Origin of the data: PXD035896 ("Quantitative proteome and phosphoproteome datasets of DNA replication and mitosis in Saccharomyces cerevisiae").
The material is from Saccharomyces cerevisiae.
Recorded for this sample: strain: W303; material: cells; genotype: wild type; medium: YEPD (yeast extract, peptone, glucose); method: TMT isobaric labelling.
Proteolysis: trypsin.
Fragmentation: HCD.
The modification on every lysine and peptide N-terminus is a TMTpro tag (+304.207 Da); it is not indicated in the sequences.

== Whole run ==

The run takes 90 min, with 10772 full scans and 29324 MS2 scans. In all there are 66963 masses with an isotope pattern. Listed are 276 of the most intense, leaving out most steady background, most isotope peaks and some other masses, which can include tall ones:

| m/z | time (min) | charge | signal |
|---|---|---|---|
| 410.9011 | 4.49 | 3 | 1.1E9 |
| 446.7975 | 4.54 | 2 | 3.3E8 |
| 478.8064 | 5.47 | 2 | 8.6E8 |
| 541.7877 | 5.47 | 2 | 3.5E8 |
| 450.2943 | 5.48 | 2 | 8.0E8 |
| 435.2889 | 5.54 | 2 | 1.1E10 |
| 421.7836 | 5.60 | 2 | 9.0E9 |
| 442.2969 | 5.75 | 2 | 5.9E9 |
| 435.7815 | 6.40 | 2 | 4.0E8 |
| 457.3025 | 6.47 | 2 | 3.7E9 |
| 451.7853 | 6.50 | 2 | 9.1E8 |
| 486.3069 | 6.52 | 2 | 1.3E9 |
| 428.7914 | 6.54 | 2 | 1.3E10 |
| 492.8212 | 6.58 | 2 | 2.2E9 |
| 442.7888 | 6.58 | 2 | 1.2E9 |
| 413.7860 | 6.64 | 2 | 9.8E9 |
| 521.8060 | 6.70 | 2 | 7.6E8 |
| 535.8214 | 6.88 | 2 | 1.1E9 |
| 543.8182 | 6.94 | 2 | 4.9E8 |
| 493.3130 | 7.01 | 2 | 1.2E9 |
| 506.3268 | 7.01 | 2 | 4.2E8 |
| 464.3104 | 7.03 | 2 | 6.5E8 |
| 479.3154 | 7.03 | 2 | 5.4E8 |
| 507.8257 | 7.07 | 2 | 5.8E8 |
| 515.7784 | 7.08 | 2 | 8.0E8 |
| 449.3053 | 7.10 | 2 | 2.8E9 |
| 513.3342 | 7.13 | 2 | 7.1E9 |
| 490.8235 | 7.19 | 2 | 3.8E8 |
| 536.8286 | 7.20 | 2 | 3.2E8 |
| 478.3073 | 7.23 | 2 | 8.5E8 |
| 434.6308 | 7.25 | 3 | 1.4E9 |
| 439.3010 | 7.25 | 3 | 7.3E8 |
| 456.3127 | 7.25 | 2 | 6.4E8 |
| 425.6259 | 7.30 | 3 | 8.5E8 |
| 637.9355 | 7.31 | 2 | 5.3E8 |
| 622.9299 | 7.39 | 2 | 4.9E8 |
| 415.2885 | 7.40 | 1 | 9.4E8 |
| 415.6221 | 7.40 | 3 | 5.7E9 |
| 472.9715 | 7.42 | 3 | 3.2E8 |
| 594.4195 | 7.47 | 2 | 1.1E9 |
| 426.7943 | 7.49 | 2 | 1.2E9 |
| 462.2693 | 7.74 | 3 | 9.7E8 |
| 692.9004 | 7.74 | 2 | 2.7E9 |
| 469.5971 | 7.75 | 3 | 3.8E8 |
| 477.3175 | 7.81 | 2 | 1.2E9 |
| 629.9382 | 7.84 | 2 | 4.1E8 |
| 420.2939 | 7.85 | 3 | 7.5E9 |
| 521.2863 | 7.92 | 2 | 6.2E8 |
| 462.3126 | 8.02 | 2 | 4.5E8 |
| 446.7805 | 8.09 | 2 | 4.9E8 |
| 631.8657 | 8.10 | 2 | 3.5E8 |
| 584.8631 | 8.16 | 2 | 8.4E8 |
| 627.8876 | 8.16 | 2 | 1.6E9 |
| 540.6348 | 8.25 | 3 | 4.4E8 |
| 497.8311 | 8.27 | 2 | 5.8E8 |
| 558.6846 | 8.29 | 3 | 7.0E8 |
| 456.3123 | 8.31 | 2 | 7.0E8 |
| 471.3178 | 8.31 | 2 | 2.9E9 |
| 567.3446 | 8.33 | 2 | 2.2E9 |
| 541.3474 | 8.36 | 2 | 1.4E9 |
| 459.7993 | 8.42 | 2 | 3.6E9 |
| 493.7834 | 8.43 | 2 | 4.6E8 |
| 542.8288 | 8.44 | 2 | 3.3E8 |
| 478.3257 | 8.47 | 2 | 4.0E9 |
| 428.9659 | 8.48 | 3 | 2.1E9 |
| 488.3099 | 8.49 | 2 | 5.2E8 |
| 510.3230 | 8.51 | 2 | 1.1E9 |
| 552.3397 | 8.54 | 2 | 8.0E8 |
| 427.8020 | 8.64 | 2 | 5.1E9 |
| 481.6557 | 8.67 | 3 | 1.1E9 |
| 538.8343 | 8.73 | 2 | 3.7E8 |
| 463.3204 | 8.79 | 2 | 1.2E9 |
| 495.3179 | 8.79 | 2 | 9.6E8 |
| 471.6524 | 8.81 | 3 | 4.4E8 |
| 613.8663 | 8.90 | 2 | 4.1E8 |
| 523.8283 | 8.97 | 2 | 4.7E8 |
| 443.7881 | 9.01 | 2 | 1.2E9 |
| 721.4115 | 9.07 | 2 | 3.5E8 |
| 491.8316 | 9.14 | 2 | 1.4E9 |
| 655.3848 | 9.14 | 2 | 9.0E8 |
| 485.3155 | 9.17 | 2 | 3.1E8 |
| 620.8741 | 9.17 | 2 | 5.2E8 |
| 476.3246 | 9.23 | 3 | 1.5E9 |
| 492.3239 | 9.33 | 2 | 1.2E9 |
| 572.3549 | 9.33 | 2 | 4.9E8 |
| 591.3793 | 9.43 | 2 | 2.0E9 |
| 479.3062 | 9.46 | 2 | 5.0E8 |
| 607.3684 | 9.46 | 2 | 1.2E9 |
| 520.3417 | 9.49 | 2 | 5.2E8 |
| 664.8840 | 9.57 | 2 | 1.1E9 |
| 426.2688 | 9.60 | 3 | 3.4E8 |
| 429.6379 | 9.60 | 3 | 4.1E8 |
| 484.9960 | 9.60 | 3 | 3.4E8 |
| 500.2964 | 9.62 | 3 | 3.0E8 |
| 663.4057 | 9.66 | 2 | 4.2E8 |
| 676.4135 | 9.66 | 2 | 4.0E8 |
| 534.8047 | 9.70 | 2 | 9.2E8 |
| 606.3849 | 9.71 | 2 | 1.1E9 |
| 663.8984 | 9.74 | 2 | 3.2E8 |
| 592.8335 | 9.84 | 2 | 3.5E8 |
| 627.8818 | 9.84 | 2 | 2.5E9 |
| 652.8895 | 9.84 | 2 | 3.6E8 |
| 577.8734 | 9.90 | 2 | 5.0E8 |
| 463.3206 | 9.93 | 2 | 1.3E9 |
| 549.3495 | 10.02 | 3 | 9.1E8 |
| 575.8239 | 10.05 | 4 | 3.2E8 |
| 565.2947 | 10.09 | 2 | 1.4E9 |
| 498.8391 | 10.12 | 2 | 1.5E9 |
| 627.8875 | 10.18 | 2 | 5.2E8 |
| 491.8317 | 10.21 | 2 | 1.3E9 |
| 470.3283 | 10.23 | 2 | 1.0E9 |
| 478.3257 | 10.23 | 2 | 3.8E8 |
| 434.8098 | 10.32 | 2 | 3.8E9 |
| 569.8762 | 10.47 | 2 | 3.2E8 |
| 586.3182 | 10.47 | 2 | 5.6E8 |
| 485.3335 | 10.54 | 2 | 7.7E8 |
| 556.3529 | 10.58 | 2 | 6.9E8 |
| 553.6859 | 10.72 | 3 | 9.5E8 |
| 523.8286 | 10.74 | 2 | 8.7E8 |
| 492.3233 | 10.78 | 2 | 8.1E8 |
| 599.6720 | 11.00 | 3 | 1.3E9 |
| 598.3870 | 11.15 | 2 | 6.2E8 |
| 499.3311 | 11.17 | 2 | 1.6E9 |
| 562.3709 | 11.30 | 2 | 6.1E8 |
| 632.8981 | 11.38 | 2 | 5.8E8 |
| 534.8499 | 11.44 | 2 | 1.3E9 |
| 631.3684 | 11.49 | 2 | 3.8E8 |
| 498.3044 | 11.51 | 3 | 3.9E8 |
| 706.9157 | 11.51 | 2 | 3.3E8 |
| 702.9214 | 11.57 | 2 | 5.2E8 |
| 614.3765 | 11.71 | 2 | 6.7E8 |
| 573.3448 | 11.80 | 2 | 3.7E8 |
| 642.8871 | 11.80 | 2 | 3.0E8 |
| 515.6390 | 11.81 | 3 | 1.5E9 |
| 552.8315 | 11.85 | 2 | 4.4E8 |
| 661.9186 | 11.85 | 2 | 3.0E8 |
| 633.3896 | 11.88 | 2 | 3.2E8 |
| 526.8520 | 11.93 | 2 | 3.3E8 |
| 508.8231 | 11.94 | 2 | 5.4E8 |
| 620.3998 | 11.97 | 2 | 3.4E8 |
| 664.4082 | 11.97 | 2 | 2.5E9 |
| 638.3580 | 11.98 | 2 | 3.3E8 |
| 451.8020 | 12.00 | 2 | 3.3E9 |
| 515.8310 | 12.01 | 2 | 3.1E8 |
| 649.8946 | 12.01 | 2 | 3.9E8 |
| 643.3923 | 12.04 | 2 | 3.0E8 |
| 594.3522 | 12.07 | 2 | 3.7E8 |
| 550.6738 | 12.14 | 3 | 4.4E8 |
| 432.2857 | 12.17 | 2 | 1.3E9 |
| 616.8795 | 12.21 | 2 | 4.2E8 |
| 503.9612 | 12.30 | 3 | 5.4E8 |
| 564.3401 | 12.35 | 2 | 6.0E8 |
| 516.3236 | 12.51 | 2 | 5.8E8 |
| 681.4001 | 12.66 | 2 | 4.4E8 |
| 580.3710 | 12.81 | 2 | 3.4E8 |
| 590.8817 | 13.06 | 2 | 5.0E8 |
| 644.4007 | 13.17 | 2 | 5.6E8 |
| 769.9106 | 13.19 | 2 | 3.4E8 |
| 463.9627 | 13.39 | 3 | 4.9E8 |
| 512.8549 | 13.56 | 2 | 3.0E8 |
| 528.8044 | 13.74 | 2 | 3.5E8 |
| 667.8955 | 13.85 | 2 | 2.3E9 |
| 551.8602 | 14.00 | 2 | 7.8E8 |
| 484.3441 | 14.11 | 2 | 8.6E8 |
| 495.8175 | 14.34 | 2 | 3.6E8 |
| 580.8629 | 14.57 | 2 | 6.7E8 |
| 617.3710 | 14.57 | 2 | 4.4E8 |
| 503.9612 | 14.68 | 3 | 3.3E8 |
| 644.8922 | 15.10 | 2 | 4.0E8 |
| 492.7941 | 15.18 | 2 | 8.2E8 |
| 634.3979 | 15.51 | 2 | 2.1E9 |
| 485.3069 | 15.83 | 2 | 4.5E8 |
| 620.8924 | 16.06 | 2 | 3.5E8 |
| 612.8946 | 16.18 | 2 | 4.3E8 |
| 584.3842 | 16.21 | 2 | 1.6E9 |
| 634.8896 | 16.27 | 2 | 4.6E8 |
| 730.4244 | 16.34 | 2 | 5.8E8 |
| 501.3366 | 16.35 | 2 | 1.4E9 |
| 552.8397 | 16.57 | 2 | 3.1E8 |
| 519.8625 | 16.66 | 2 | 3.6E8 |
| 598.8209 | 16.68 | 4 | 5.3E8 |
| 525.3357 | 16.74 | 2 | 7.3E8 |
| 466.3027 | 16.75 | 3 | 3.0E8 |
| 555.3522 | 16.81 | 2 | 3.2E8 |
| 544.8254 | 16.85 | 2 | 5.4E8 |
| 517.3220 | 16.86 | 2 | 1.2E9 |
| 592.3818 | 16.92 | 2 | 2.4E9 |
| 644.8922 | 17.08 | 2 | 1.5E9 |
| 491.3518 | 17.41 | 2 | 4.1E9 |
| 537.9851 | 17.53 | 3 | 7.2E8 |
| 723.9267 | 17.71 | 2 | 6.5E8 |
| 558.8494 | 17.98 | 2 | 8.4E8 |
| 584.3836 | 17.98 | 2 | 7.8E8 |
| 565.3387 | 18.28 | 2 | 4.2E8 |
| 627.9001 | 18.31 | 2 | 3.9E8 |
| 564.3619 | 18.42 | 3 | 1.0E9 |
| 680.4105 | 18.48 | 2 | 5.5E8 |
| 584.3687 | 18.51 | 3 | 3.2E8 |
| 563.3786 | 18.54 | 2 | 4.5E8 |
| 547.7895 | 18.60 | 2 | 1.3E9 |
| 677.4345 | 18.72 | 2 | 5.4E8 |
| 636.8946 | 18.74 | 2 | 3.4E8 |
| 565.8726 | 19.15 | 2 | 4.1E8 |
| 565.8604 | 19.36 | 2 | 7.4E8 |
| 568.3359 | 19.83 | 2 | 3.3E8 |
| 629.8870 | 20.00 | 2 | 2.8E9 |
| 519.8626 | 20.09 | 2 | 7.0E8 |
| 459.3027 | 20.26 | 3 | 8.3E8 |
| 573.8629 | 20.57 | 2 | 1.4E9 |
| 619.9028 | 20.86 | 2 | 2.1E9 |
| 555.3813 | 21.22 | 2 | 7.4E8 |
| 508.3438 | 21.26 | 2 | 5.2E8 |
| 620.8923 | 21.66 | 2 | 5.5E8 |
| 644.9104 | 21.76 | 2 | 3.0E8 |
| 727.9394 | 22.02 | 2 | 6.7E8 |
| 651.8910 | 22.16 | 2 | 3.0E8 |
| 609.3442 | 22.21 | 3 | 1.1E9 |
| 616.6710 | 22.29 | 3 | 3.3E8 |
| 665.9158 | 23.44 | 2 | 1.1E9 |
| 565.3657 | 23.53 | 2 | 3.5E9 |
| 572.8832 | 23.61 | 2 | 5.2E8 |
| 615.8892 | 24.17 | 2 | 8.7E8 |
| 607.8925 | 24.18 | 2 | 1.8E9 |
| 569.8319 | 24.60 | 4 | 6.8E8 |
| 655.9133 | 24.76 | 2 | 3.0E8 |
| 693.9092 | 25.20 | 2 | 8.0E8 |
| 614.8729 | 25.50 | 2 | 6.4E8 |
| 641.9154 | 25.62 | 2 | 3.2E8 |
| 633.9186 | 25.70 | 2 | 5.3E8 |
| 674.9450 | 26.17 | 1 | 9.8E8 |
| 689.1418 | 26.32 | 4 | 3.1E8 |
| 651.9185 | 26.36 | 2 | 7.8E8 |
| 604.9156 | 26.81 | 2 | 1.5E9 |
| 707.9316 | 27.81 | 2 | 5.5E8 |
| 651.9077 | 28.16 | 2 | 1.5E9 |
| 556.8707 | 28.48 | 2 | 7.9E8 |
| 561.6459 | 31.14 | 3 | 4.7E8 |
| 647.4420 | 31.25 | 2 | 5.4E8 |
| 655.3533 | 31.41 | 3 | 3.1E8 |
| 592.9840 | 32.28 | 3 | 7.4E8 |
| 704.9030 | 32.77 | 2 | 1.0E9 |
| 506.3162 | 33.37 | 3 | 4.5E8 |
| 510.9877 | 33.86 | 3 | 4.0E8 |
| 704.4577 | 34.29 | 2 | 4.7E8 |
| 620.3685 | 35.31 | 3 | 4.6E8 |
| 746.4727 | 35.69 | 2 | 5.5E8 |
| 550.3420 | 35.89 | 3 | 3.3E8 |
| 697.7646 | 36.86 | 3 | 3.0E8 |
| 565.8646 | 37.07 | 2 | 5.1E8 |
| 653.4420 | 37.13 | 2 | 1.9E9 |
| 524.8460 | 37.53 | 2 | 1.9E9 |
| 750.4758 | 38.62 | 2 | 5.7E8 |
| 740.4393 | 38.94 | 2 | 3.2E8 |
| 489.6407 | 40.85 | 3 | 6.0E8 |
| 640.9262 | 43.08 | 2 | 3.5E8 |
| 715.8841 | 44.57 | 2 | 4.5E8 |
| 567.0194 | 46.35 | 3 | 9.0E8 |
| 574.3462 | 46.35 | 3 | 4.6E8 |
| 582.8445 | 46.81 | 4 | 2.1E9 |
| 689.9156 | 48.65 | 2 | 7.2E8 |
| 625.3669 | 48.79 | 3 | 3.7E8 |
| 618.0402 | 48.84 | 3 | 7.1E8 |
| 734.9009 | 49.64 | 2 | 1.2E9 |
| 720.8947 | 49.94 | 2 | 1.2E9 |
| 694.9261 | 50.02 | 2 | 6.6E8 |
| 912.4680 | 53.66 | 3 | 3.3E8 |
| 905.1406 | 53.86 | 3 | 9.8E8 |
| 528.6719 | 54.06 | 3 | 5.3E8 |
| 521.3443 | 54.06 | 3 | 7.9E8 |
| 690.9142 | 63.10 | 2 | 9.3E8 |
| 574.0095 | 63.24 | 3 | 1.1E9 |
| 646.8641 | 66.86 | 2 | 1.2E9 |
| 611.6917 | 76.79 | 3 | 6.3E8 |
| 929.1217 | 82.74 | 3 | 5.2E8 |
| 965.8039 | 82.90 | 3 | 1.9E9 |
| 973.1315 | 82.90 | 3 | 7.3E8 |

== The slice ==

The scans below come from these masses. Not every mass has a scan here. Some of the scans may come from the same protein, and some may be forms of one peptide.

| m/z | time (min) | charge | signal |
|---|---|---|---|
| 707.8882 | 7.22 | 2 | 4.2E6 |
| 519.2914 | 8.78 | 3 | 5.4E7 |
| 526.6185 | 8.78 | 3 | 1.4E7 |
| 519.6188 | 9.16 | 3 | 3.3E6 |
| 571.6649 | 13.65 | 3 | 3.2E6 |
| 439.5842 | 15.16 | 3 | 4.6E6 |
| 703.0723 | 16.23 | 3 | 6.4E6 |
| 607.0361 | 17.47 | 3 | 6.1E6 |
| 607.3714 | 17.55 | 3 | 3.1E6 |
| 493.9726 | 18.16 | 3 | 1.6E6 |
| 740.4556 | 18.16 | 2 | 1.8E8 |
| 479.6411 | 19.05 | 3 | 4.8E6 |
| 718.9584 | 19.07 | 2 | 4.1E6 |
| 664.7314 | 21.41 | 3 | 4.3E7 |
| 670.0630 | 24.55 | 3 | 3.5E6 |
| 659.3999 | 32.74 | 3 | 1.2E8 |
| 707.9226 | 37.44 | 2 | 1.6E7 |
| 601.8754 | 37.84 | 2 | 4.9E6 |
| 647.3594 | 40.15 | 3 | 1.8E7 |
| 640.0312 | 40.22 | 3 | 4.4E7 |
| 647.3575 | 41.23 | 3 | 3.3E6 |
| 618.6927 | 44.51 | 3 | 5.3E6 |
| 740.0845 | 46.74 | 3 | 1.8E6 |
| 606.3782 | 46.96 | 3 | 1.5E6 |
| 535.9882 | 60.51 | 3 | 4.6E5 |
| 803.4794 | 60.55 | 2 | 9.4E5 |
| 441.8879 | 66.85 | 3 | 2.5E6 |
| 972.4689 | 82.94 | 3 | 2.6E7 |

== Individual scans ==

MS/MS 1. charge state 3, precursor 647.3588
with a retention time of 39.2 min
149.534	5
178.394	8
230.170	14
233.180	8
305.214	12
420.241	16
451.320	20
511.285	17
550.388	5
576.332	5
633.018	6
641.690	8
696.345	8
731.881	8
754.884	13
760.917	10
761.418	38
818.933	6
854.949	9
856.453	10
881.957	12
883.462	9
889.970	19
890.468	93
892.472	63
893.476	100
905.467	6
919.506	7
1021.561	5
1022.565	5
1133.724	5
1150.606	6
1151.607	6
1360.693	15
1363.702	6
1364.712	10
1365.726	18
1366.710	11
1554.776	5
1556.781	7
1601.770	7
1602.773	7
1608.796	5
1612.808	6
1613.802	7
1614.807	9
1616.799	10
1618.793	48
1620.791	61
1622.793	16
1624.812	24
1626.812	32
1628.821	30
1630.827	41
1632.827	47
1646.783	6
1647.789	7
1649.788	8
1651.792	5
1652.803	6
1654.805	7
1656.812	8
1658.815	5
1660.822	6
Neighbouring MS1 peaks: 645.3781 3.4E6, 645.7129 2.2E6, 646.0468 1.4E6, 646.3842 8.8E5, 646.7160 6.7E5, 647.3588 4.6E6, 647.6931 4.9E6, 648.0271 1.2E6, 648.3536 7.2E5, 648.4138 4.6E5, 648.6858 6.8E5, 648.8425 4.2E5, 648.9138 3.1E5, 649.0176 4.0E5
Labelled peaks: no ion series assigned
Top hit: no reliable match

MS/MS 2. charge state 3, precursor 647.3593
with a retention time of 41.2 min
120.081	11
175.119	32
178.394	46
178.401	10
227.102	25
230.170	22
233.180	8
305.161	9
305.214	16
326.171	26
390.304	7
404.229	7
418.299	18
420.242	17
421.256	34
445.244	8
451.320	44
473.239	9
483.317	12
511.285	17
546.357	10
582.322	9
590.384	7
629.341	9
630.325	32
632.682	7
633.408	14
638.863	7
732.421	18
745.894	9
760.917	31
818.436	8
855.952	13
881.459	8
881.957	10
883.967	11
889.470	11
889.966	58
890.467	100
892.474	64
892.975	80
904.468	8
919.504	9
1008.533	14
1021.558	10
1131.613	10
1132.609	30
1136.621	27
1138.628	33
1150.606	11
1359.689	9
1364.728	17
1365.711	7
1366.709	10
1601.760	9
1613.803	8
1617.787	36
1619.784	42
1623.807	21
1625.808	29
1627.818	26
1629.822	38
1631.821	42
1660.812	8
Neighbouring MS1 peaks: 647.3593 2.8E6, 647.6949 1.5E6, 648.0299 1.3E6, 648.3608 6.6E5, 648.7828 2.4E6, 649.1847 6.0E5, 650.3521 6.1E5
Labelled peaks: no ion series assigned
Top hit: unknown

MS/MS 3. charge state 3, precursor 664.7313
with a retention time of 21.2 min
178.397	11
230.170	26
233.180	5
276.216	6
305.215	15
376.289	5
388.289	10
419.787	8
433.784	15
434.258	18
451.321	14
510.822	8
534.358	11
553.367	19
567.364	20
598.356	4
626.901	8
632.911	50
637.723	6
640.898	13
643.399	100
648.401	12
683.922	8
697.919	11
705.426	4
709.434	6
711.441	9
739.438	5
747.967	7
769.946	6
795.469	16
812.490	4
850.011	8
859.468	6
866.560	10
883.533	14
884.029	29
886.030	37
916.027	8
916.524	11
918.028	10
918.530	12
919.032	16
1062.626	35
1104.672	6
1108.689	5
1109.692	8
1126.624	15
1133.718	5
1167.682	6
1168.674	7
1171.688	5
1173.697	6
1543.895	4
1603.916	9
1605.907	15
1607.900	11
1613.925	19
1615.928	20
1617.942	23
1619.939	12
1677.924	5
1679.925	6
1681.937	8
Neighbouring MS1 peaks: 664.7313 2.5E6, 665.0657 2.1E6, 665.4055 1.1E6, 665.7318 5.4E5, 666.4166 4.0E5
Labelled peaks:
643.399 → prec-CH4SO+++
1062.626 → y(7)-CH4SO
567.364 → b(5)++
434.258 → b(1)
795.469 → y(4)-CH4SO
305.215 → intact tag
433.784 → b(2)++
1126.624 → y(7)
451.321 → y(1)
640.898 → b(6)++
648.401 → y(3)-CH4SO
697.919 → b(7)++
534.358 → y(2)-CH4SO
866.560 → b(2)
510.822 → b(4)++
859.468 → y(4)
1133.718 → b(5)
598.356 → y(2)
Top hit: EKPGIFNM[+15.9949]K (99%)

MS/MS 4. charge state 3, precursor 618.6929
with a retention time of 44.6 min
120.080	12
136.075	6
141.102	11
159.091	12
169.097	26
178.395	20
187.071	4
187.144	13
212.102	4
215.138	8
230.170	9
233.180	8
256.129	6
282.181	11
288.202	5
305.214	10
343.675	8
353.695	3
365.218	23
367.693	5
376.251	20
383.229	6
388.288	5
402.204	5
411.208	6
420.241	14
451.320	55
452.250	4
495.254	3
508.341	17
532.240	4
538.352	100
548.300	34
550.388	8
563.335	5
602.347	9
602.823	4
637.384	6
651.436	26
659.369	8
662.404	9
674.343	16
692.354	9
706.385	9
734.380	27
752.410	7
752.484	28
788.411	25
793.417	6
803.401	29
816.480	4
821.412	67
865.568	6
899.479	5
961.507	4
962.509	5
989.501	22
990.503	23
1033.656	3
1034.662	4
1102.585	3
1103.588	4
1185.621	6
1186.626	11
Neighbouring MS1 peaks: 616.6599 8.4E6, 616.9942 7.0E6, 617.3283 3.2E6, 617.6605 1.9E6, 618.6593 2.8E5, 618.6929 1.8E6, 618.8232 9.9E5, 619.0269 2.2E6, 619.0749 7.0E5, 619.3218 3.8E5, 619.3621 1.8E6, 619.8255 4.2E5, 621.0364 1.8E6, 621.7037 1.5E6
Labelled peaks:
538.352 → y(2)
821.412 → b(4)
451.320 → y(1)
548.300 → b(2)
803.401 → b(4)-H2O
752.484 → y(4)
734.380 → b(3)
651.436 → y(3)
169.097 → PA internal
990.503 → b(6) M+1
989.501 → b(6)
420.241 → b(1)
187.144 → LT-CO internal
159.091 → imm W
141.102 → PA-CO internal
282.181 → PAL internal
305.214 → intact tag
706.385 → a(3)
215.138 → LT internal
383.229 → PALT internal
256.129 → SPA internal
793.417 → a(4)
865.568 → y(5)
1185.621 → b(8)-H2O
1103.588 → b(7) M+1
1034.662 → y(7) M+1
961.507 → a(6)
1033.656 → y(7)
1102.585 → b(7)
Top hit: DQWSPALTLSK (99%)

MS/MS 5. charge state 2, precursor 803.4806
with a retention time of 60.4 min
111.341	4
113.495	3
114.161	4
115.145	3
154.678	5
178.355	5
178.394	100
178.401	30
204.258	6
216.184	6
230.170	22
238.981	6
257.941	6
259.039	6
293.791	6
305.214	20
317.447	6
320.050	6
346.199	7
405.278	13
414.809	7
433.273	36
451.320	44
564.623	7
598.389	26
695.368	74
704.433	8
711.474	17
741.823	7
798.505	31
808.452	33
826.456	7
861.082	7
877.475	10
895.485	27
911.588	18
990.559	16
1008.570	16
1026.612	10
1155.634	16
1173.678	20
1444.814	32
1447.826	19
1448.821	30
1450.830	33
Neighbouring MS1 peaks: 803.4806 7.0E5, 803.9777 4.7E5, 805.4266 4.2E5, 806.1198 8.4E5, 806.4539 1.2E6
Labelled peaks:
695.368 → b(3)
451.320 → y(1)
433.273 → b(1)
808.452 → b(4)
798.505 → y(4)
895.485 → b(5)
598.389 → y(2)
305.214 → intact tag
1173.678 → y(7)
911.588 → y(5)
711.474 → y(3)
990.559 → b(6)-H2O
1008.570 → b(6)
1155.634 → b(7)
405.278 → a(1)
1026.612 → y(6)
877.475 → b(5)-H2O
Top hit: QFDISIFK (99%)

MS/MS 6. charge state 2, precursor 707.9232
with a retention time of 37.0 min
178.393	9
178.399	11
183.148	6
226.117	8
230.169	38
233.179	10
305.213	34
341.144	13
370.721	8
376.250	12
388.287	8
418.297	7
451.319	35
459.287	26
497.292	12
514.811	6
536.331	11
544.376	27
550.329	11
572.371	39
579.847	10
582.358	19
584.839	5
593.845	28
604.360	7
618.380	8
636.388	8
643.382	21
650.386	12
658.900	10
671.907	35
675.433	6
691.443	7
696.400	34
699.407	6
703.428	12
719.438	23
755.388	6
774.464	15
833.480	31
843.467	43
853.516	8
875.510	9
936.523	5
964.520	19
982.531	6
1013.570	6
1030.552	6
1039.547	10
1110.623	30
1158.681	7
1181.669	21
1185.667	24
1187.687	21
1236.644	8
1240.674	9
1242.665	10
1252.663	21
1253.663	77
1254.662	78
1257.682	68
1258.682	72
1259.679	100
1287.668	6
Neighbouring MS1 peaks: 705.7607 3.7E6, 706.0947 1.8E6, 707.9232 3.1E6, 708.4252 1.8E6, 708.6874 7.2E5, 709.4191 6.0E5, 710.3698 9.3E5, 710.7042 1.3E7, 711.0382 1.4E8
Labelled peaks:
843.467 → y(4)
572.371 → b(3)
451.319 → y(1)
305.213 → intact tag
696.400 → y(3)
833.480 → b(5)
544.376 → a(3)
459.287 → b(2)
719.438 → b(4)
964.520 → b(6)
582.358 → y(2)
691.443 → a(4)
1013.570 → y(6)
699.407 → prec-NH3++
936.523 → a(6)
Top hit: PGIFNMK (99%)

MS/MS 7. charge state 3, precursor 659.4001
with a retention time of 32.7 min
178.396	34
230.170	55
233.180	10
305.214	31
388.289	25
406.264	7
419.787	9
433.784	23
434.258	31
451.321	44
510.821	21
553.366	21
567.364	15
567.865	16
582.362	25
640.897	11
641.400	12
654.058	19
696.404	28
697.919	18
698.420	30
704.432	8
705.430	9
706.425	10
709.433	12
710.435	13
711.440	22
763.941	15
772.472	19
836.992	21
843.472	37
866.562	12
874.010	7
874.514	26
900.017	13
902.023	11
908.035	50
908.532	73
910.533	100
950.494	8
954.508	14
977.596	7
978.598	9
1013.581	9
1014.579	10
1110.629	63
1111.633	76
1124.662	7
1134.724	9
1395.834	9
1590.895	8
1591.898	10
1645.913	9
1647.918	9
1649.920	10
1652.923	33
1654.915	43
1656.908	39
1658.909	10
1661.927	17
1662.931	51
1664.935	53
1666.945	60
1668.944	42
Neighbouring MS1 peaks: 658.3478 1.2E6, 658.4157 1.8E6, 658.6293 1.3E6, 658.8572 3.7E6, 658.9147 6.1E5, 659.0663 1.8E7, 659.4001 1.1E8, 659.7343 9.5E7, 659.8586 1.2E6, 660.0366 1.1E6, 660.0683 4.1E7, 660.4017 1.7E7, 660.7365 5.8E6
Compared with scan 3, the neutral mass is about 15.99 Da lighter. Shared peaks include scan 3's b(1), b(2), b(2)++, b(4)++, b(5)++, b(6)++, b(7)++ and y(1). Shifted by that mass: scan 3's y(2) to 582.362, y(4) to 843.472, y(7) to 1110.629.
Labelled peaks:
1111.633 → y(7) M+1
1110.629 → y(7)
451.321 → y(1)
843.472 → y(4)
434.258 → b(1)
305.214 → intact tag
698.420 → b(7)++ M+1
696.404 → y(3)
582.362 → y(2)
433.784 → b(2)++
510.821 → b(4)++
697.919 → b(7)++
567.865 → b(5)++ M+1
567.364 → b(5)++
641.400 → b(6)++ M+1
866.562 → b(2)
640.897 → b(6)++
1014.579 → y(6) M+1
1013.581 → y(6)
406.264 → a(1)
Top hit: EKPGIFNMK (99%)

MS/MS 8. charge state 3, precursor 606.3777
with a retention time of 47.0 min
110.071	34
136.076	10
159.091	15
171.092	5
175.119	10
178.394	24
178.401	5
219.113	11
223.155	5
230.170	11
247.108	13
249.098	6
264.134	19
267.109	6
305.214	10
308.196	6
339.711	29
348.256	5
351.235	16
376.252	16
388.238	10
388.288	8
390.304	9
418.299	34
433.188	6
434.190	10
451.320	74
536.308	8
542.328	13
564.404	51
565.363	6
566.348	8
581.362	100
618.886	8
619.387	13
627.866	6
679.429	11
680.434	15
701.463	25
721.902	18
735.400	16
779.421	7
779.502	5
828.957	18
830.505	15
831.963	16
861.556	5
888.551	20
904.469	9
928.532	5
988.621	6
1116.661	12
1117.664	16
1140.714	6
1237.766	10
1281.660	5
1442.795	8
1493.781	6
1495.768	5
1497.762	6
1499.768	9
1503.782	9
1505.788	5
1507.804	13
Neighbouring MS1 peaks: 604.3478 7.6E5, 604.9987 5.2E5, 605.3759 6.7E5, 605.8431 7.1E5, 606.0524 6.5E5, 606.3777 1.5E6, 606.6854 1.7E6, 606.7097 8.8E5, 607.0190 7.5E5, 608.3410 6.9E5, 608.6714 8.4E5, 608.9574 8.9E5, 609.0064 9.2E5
Labelled peaks:
581.362 → b(2)
451.320 → y(1)
564.404 → y(2)
110.071 → imm H
418.299 → b(1)
701.463 → y(3)
888.551 → b(5)
1117.664 → b(7) M+1
351.235 → y(3)++
830.505 → y(4)
1116.661 → b(7)
136.076 → imm Y
305.214 → intact tag
390.304 → a(1)
618.886 → y(8)++
536.308 → PPLVE internal
308.196 → PPL internal
267.109 → EH internal
249.098 → EH-H2O internal
Top hit: IYPPLVEHLK (99%)

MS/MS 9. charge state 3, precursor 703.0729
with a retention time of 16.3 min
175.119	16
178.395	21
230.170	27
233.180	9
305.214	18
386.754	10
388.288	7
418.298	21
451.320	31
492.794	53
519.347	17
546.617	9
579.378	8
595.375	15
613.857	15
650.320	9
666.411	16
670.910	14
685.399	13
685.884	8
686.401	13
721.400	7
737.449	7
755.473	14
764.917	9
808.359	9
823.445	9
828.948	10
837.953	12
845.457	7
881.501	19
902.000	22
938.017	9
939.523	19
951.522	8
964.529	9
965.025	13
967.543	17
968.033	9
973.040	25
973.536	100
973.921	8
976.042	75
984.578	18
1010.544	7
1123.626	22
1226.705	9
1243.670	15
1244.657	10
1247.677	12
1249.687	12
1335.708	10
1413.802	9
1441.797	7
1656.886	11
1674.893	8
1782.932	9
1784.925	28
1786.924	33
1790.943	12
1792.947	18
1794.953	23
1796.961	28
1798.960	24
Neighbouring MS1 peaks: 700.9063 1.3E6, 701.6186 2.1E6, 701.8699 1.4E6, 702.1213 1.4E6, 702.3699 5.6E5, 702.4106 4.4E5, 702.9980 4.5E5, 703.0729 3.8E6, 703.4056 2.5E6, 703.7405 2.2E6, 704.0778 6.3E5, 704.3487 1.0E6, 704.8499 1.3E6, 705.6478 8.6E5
Labelled peaks:
492.794 → b(6)++
451.320 → y(1)
1123.626 → y(8)
418.298 → b(1)
881.501 → y(6)
984.578 → b(6)
305.214 → intact tag
519.347 → b(2)
666.411 → y(3)
613.857 → b(8)++
755.473 → b(4)-NH3
1656.886 → b(13)
1335.708 → y(10)
828.948 → b(13)++
386.754 → b(4)++
1413.802 → a(11)
764.917 → b(12)++
1226.705 → b(8)
685.884 → b(10)++
579.378 → y(2)
721.400 → b(11)++
737.449 → y(4)
845.457 → y(13)++
1441.797 → b(11)
1010.544 → y(7)
Top hit: ITPRPDLEGSASQK (99%)

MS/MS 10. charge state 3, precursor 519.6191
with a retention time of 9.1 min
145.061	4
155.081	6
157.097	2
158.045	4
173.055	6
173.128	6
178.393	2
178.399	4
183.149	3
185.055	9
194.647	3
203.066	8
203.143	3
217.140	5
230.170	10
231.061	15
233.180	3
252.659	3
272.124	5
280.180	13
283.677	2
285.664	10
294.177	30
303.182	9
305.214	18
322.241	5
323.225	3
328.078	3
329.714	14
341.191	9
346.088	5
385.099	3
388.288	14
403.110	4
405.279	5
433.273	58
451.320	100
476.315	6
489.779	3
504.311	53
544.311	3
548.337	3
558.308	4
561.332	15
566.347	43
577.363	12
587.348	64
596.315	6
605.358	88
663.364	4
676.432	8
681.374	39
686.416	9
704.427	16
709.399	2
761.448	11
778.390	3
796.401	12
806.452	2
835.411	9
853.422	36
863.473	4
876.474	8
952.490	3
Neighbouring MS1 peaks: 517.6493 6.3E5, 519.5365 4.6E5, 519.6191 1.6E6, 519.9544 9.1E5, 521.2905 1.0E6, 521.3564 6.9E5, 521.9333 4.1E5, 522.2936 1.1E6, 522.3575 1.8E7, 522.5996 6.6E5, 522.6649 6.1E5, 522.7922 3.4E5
Labelled peaks:
451.320 → y(1)
605.358 → b(3)
587.348 → b(3)-H2O
433.273 → b(1)
504.311 → b(2)
566.347 → y(2)
681.374 → y(3)
853.422 → y(5)
305.214 → intact tag
704.427 → b(4)
231.061 → DN[+0.9840] internal
796.401 → y(4)
577.363 → a(3)
761.448 → b(5)
835.411 → y(5)-H2O
341.191 → y(3)++
686.416 → b(4)-H2O
203.066 → DN[+0.9840]-CO internal
876.474 → b(6)
676.432 → a(4)
173.055 → GD internal
476.315 → a(2)
346.088 → DN[+0.9840]D internal
272.124 → VGD internal
405.279 → a(1)
663.364 → y(3)-H2O
403.110 → GDN[+0.9840]D internal
145.061 → GD-CO internal
952.490 → y(6)
548.337 → y(2)-H2O
778.390 → y(4)-H2O
283.677 → y(2)++
157.097 → VG internal
Top hit: QATVGDN[+0.9840]DK (99%)

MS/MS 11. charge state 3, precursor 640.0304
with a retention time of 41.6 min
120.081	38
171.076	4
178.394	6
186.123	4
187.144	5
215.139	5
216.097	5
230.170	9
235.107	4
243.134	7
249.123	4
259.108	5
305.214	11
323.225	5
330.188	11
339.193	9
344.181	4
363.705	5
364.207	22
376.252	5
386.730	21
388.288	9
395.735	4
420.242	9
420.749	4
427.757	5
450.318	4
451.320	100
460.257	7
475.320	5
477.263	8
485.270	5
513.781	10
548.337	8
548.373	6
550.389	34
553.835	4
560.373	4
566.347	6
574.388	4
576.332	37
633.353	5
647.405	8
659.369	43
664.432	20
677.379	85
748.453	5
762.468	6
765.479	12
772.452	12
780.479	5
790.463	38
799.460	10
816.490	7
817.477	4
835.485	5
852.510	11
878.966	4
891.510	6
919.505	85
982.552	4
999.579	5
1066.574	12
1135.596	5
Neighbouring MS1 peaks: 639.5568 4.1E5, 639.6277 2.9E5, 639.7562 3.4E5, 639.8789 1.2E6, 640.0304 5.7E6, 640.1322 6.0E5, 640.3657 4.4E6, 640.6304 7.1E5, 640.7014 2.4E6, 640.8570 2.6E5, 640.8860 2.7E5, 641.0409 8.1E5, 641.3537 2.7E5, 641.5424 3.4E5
Labelled peaks:
451.320 → y(1)
919.505 → b(6)
677.379 → b(4)
659.369 → b(4)-H2O
790.463 → b(5)
120.081 → imm F
576.332 → b(3)
550.389 → y(2)
664.432 → y(3)
765.479 → y(4)
772.452 → b(5)-H2O
1066.574 → b(7)
852.510 → y(5)
305.214 → intact tag
420.242 → b(1)
477.263 → b(2)
548.337 → a(3)
647.405 → y(3)-NH3
243.134 → IE internal
762.468 → a(5)
891.510 → a(6)
835.485 → y(5)-NH3
1135.596 → b(8)-H2O
999.579 → y(6)
748.453 → y(4)-NH3
187.144 → TI-CO internal
216.097 → TN internal
215.139 → TI internal
344.181 → TIE internal
235.107 → FS internal
982.552 → y(6)-NH3
Top hit: DGVTIEFSTNVK (99%)

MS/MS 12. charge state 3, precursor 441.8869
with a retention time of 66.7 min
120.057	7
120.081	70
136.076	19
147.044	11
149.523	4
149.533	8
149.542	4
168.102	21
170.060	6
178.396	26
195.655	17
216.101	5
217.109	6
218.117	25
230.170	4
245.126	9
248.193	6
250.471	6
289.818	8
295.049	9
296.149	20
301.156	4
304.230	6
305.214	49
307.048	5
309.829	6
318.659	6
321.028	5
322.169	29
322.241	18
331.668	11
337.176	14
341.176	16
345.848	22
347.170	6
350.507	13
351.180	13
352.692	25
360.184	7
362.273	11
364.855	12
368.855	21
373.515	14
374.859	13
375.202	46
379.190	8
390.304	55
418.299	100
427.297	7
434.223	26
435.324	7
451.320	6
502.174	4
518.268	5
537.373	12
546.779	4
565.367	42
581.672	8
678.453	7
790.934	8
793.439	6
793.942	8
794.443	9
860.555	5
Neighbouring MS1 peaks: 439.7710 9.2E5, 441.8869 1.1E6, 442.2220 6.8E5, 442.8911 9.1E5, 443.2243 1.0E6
Labelled peaks: no ion series assigned
Top hit: no reliable match

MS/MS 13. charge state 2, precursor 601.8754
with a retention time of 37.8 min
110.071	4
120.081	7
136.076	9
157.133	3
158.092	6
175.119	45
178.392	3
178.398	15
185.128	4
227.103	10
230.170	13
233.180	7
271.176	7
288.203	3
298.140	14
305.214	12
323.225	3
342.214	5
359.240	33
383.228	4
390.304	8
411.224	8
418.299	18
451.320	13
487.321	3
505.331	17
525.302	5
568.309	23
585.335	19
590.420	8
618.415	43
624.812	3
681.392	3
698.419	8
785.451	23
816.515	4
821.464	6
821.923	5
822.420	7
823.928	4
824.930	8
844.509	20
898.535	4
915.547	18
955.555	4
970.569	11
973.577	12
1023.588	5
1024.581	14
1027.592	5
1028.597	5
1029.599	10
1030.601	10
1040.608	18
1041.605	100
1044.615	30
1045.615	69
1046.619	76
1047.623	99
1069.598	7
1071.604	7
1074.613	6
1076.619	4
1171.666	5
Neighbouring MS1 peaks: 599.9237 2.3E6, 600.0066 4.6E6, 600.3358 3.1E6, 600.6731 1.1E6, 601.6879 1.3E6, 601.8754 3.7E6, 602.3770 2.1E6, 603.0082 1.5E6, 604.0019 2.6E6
Labelled peaks:
175.119 → y(1)
618.415 → b(3)
359.240 → y(3)
785.451 → y(7)
568.309 → y(5)-NH3
844.509 → b(5)
585.335 → y(5)
418.299 → b(1)
915.547 → b(6)
505.331 → b(2)
298.140 → PEA internal
305.214 → intact tag
390.304 → a(1)
590.420 → a(3)
698.419 → y(6)
411.224 → LPEA internal
271.176 → y(2)-NH3
158.092 → y(1)-NH3
342.214 → y(3)-NH3
816.515 → a(5)
681.392 → y(6)-NH3
487.321 → b(2)-H2O
288.203 → y(2)
Top hit: ISLPEALR (99%)

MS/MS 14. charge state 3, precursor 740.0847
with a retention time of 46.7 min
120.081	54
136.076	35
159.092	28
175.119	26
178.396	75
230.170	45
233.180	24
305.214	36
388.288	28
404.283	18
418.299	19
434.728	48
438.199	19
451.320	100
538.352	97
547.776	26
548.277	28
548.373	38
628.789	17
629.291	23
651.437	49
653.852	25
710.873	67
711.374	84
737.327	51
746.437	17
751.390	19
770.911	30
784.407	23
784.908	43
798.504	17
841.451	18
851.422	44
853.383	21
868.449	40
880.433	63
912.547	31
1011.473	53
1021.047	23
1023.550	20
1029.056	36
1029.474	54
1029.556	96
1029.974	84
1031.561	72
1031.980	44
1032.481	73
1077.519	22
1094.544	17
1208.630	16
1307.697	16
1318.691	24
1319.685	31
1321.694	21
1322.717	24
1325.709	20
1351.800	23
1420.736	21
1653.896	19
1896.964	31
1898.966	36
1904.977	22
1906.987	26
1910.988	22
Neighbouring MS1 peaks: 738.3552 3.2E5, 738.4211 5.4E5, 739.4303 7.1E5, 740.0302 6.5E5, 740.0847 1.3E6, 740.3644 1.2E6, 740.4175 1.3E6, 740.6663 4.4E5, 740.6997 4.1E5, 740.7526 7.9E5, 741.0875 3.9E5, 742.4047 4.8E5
Labelled peaks:
451.320 → y(1)
538.352 → y(2)
711.374 → b(9)++ M+1
710.873 → b(9)++
120.081 → imm F
651.437 → y(3)
434.728 → b(4)++
851.422 → b(4)-NH3
784.908 → b(10)++ M+1
868.449 → b(4)
305.214 → intact tag
136.076 → imm Y
912.547 → y(5)
548.277 → b(6)++ M+1
547.776 → b(6)++
653.852 → b(8)++
784.407 → b(10)++
1077.519 → b(6)-NH3
1420.736 → b(9)
798.504 → y(4)
1094.544 → b(6)
Top hit: YERDPELVNFLSK (99%)

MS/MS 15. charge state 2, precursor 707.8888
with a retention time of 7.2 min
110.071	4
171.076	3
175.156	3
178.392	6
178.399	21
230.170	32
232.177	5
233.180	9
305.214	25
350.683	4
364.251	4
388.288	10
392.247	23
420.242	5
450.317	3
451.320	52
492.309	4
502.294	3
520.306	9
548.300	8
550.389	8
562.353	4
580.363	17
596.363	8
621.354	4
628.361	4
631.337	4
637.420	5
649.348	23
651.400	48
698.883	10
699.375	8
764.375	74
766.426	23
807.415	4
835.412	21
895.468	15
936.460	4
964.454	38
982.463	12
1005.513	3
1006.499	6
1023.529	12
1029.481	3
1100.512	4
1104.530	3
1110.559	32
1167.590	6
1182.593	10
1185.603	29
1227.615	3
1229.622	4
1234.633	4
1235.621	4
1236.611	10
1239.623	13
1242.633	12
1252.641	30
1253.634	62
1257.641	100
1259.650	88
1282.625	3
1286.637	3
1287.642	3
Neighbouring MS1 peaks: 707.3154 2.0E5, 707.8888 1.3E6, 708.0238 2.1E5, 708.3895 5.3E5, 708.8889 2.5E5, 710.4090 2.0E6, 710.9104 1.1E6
Labelled peaks:
764.375 → b(4)
451.320 → y(1)
651.400 → y(3)
964.454 → b(6)
305.214 → intact tag
649.348 → b(3)
392.247 → b(1)
766.426 → y(4)
835.412 → b(5)
580.363 → y(2)
895.468 → y(5)
1023.529 → y(6)
698.883 → prec-H2O++
520.306 → b(2)
699.375 → prec-NH3++
1006.499 → y(6)-NH3
936.460 → a(6)
492.309 → a(2)
621.354 → a(3)
562.353 → y(2)-H2O
631.337 → b(3)-H2O
364.251 → a(1)
807.415 → a(5)
1005.513 → y(6)-H2O
502.294 → b(2)-H2O
Top hit: SQEDAEK (99%)

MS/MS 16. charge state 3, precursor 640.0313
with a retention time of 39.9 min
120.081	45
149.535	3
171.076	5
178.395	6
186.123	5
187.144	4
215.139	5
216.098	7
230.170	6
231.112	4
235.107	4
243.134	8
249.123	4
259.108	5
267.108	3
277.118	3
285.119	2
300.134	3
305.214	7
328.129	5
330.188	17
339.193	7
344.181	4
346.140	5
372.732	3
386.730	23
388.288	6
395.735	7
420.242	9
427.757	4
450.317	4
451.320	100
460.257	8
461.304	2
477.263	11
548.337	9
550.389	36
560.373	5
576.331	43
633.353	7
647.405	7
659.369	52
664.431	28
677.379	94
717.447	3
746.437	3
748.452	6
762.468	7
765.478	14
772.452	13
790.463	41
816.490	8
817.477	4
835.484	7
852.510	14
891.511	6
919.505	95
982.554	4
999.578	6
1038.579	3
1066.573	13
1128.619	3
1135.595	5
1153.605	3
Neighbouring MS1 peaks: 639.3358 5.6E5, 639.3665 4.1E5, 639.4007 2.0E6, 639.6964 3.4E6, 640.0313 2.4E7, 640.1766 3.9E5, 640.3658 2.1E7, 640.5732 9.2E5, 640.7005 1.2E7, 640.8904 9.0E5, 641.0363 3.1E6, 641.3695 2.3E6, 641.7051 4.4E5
The same precursor as scan 11, but 2 min earlier. Recurring here: that scan's b(6), b(7), y(1), y(2), y(3), y(4), y(5) and y(6).
Labelled peaks:
451.320 → y(1)
919.505 → b(6)
677.379 → b(4)
659.369 → b(4)-H2O
120.081 → imm F
576.331 → b(3)
790.463 → b(5)
550.389 → y(2)
664.431 → y(3)
765.478 → y(4)
852.510 → y(5)
772.452 → b(5)-H2O
1066.573 → b(7)
477.263 → b(2)
420.242 → b(1)
548.337 → a(3)
243.134 → IE internal
647.405 → y(3)-NH3
305.214 → intact tag
216.098 → TN internal
762.468 → a(5)
835.484 → y(5)-NH3
999.578 → y(6)
748.452 → y(4)-NH3
891.511 → a(6)
215.139 → TI internal
1135.595 → b(8)-H2O
259.108 → EF-H2O internal
344.181 → TIE internal
187.144 → TI-CO internal
249.123 → EF-CO internal
235.107 → FS internal
982.554 → y(6)-NH3
1153.605 → b(8)
1128.619 → y(7)
277.118 → EF internal
1038.579 → a(7)
Top hit: DGVTIEFSTNVK (99%)

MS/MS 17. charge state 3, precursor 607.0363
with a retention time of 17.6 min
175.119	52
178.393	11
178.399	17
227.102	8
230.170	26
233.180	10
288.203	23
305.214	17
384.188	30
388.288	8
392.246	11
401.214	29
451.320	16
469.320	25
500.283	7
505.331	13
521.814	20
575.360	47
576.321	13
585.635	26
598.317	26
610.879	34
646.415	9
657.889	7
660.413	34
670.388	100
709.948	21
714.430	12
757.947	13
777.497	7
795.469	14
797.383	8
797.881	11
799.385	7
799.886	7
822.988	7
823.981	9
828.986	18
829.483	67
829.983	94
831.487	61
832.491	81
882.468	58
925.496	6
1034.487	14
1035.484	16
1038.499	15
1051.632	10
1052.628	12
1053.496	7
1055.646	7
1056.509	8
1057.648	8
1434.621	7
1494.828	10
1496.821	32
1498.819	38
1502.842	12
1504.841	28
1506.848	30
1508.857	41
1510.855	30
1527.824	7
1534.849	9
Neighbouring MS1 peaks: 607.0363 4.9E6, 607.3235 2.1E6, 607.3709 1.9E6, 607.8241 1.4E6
Labelled peaks:
670.388 → y(6)
882.468 → y(8)
175.119 → y(1)
575.360 → b(5)++
660.413 → b(7)++
610.879 → b(6)++
384.188 → y(3)-NH3
401.214 → y(3)
469.320 → b(3)++
709.948 → b(8)++
305.214 → intact tag
505.331 → b(2)
714.430 → y(10)++
392.246 → b(1)
500.283 → y(4)
657.889 → y(9)++
822.988 → b(10)++
Top hit: SIKPDAVVPER (99%)

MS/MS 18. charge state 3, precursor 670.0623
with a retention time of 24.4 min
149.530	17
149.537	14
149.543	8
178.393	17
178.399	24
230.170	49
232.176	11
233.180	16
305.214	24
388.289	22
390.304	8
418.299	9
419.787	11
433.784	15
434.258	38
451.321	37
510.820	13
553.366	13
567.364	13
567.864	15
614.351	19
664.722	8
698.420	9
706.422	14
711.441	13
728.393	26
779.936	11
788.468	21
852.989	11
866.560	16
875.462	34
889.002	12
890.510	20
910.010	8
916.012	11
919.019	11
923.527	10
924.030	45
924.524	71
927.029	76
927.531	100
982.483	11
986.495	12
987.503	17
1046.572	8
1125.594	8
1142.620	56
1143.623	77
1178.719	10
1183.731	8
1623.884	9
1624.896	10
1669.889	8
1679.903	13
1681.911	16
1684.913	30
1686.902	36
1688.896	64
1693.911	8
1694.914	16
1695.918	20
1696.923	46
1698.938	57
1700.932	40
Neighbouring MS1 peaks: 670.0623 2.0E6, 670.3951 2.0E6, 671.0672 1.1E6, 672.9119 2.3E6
Compared with scan 7, the neutral mass is about 31.99 Da heavier. Recurring here: that scan's b(1), b(2), b(2)++, b(4)++, b(5)++ and y(1). Shifted by that mass: scan 7's y(2) to 614.351, y(3) to 728.393, y(4) to 875.462, y(7) to 1142.620.
Labelled peaks:
1143.623 → y(7) M+1
1142.620 → y(7)
434.258 → b(1)
451.321 → y(1)
875.462 → y(4)
728.393 → y(3)
305.214 → intact tag
614.351 → y(2)
866.560 → b(2)
433.784 → b(2)++
567.864 → b(5)++ M+1
567.364 → b(5)++
510.820 → b(4)++
1125.594 → y(7)-NH3
Top hit: EKPGIFNM[+31.9898]K (90%)

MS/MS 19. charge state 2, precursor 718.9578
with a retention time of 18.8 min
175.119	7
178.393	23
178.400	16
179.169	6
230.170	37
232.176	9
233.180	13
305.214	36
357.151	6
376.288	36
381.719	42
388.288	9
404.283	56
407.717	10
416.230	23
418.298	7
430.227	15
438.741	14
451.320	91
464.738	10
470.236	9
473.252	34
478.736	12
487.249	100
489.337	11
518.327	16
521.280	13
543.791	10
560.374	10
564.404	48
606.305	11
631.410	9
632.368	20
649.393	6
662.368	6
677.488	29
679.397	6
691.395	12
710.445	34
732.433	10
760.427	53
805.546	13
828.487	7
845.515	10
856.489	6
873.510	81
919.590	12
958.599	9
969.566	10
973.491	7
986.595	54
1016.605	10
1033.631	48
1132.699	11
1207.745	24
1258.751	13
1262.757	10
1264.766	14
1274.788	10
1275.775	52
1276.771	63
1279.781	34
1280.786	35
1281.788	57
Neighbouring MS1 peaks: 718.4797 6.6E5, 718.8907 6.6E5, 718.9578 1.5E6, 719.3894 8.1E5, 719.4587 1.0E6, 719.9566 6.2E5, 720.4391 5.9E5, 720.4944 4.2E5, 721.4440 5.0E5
Labelled peaks:
451.320 → y(1)
873.510 → b(5)
404.283 → b(1)
986.595 → b(6)
760.427 → b(4)
564.404 → y(2)
1033.631 → y(6)
305.214 → intact tag
376.288 → a(1)
710.445 → prec-NH3++
677.488 → y(3)
632.368 → b(3)
518.327 → b(2)
805.546 → y(4)
919.590 → y(5)
845.515 → a(5)
969.566 → b(6)-NH3
1016.605 → y(6)-NH3
732.433 → a(4)
958.599 → a(6)
470.236 → NNQL internal
856.489 → b(5)-NH3
357.151 → NNQ internal
Top hit: VNNQLIK (99%)

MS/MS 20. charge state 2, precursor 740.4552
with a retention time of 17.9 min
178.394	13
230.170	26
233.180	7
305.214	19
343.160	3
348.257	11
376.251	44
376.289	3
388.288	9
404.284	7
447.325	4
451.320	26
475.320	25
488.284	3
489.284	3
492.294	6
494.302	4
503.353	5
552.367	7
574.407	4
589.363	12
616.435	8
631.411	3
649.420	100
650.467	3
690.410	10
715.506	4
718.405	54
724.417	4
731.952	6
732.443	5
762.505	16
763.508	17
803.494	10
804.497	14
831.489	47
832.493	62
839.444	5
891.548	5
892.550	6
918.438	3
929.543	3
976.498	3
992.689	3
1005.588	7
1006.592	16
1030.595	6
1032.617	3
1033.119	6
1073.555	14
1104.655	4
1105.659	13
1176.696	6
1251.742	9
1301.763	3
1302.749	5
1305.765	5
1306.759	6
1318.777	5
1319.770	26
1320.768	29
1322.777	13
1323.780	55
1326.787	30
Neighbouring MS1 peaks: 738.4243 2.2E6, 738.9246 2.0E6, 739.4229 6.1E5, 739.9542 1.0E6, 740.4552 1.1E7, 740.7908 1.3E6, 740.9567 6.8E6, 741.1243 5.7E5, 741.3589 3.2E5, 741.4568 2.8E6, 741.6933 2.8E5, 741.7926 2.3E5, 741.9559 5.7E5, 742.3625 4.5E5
Labelled peaks:
649.420 → y(3)
718.405 → b(4)
831.489 → b(5)
376.251 → b(1)
451.320 → y(1)
475.320 → b(2)
305.214 → intact tag
762.505 → y(4)
589.363 → b(3)
348.257 → a(1)
690.410 → a(4)
803.494 → a(5)
552.367 → y(2)
1005.588 → y(6)
891.548 → y(5)
447.325 → a(2)
1104.655 → y(7)
343.160 → VNE internal
631.411 → y(3)-H2O
Top hit: AVNELPTK (99%)

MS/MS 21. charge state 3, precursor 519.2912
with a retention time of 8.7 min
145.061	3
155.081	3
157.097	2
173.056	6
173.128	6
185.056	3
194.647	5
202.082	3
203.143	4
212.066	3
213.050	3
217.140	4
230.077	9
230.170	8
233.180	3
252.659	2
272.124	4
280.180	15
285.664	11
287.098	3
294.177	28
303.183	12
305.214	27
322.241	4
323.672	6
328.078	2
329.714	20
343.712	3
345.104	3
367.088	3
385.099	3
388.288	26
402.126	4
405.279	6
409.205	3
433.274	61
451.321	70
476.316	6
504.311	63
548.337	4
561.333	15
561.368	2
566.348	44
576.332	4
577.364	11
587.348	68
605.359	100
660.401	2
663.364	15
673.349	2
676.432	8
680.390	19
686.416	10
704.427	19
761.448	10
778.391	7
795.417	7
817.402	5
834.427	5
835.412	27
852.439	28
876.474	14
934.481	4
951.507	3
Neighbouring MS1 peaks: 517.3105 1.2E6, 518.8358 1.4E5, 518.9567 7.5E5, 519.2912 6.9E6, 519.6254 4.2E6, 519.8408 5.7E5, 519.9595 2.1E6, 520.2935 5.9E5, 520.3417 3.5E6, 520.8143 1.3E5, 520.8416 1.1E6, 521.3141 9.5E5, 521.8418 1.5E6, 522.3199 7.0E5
Against scan 10, this peptide measures about 0.98 Da lighter. Shared peaks include that scan's b(1), b(2), b(3), b(4), b(5), b(6), y(1) and y(2). Shifted by that mass: that scan's y(3) to 680.390, y(4) to 795.417, y(5) to 852.439, y(6) to 951.507.
Labelled peaks:
605.359 → b(3)
451.321 → y(1)
587.348 → b(3)-H2O
504.311 → b(2)
433.274 → b(1)
566.348 → y(2)
852.439 → y(5)
835.412 → y(5)-NH3
305.214 → intact tag
680.390 → y(3)
704.427 → b(4)
663.364 → y(3)-NH3
876.474 → b(6)
577.364 → a(3)
686.416 → b(4)-H2O
761.448 → b(5)
230.077 → DN internal
676.432 → a(4)
795.417 → y(4)
778.391 → y(4)-NH3
173.056 → GD internal
405.279 → a(1)
476.316 → a(2)
834.427 → y(5)-H2O
272.124 → VGD internal
402.126 → GDND internal
934.481 → y(6)-NH3
548.337 → y(2)-H2O
951.507 → y(6)
202.082 → DN-CO internal
145.061 → GD-CO internal
287.098 → GDN internal
345.104 → DND internal
157.097 → VG internal
Top hit: QATVGDNDK (99%)

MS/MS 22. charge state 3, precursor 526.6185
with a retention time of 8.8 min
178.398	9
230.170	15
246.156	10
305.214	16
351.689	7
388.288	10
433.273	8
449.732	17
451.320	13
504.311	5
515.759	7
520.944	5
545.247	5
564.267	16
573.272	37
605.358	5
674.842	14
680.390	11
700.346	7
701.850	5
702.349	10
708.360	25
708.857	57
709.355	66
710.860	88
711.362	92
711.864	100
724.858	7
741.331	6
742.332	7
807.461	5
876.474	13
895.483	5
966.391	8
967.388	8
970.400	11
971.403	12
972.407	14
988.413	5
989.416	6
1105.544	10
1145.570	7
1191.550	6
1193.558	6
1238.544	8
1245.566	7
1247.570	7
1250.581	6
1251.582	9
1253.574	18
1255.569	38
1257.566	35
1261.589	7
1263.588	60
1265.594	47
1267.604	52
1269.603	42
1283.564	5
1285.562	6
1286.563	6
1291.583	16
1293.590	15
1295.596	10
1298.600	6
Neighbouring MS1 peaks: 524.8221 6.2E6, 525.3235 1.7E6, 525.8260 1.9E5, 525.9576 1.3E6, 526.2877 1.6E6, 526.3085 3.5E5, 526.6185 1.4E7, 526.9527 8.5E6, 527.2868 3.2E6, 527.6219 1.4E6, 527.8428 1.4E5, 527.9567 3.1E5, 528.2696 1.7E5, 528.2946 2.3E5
Labelled peaks:
305.214 → intact tag
451.320 → y(1)
680.390 → y(3)
433.273 → b(1)
1145.570 → y(8)
504.311 → b(2)
605.358 → b(3)
520.944 → prec-NH3+++
Top hit: QATVGDNDK with a sodium ion in place of a proton (+21.982 Da) (unlocalised) (40%)

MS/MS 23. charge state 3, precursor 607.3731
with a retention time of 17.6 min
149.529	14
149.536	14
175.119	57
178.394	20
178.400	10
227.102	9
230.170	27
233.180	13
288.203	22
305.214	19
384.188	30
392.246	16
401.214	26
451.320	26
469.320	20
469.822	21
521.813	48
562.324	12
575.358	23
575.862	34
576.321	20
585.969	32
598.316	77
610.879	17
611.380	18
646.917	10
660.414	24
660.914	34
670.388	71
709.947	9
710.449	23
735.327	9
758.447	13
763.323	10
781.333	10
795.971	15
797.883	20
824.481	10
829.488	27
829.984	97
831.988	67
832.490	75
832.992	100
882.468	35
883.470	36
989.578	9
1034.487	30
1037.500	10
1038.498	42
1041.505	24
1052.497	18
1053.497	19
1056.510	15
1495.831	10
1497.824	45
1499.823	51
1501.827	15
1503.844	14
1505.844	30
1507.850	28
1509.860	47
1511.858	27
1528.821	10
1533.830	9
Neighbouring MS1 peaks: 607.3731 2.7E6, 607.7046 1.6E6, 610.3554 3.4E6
Labelled peaks:
670.388 → y(6)
175.119 → y(1)
883.470 → y(8) M+1
882.468 → y(8)
575.862 → b(5)++ M+1
660.914 → b(7)++ M+1
384.188 → y(3)-NH3
401.214 → y(3)
660.414 → b(7)++
575.358 → b(5)++
710.449 → b(8)++ M+1
469.822 → b(3)++ M+1
469.320 → b(3)++
305.214 → intact tag
611.380 → b(6)++ M+1
610.879 → b(6)++
392.246 → b(1)
709.947 → b(8)++
Top hit: SIKPDAVVPER selected as M+1 (99%)

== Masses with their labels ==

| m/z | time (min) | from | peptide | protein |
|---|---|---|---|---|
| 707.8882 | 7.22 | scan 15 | SQEDAEK | ACB1 |
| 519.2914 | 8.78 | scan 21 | QATVGDNDK | ACB1 |
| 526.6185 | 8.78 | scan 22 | QATVGDNDK and a sodium ion in place of a proton (+21.982 Da), position not fixed by the fragments (only a guess) | ACB1, if the peptide is right |
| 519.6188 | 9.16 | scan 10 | QATVGDN[+0.9840]DK | ACB1 |
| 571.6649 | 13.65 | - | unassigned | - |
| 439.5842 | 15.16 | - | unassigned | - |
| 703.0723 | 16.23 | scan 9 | ITPRPDLEGSASQK | BSP1 |
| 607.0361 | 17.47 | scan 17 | SIKPDAVVPER | BSP1 |
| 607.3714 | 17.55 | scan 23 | SIKPDAVVPER selected as M+1 | BSP1 |
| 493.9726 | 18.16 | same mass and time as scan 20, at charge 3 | AVNELPTK | ACB1 |
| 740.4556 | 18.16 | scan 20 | AVNELPTK | ACB1 |
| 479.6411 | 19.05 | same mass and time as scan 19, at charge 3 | VNNQLIK | RPL9A (or a close relative) |
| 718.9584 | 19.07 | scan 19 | VNNQLIK | RPL9A (or a close relative) |
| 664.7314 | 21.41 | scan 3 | EKPGIFNM[+15.9949]K | ACB1 |
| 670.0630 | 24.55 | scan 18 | EKPGIFNM[+31.9898]K | ACB1 |
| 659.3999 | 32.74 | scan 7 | EKPGIFNMK | ACB1 |
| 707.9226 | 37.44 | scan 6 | PGIFNMK | ACB1 |
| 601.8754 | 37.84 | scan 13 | ISLPEALR | BSP1 |
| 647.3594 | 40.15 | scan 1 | unassigned | - |
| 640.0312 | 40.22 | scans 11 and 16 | DGVTIEFSTNVK | RPL9A (or a close relative) |
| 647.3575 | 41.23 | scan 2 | unassigned | - |
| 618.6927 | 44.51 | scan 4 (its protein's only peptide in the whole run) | DQWSPALTLSK | UBC4 (or a close relative) (rests on one peptide) |
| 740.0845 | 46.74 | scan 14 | YERDPELVNFLSK | BSP1 |
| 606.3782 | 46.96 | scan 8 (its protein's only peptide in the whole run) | IYPPLVEHLK | PNO1 (rests on one peptide) |
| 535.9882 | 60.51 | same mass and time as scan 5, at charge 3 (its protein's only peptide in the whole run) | QFDISIFK | AHA1 (rests on one peptide) |
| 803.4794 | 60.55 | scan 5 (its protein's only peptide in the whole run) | QFDISIFK | AHA1 (rests on one peptide) |
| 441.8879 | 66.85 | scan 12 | unassigned | - |
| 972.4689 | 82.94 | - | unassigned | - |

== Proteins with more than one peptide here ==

- Scans 3, 6, 7, 10, 15, 18, 20 and 21: 5 peptides of Acyl-CoA-binding protein (ACB1, P31787). These scans cover residues 12-19, 34-51 and 66-72 of its 87 residues. Scan 22 may belong here too.
- Scans 9, 13, 14, 17 and 23: 4 peptides of F-actin capping regulator BSP1 (BSP1, Q06604). These scans cover residues 4-16, 95-108, 225-235 and 479-486 of its 576 residues.
- Scans 11, 16 and 19: 2 peptides of Large ribosomal subunit protein uL6A (RPL9A, P05738). These scans cover residues 48-54 and 130-141 of its 191 residues. Each could also come from a close relative.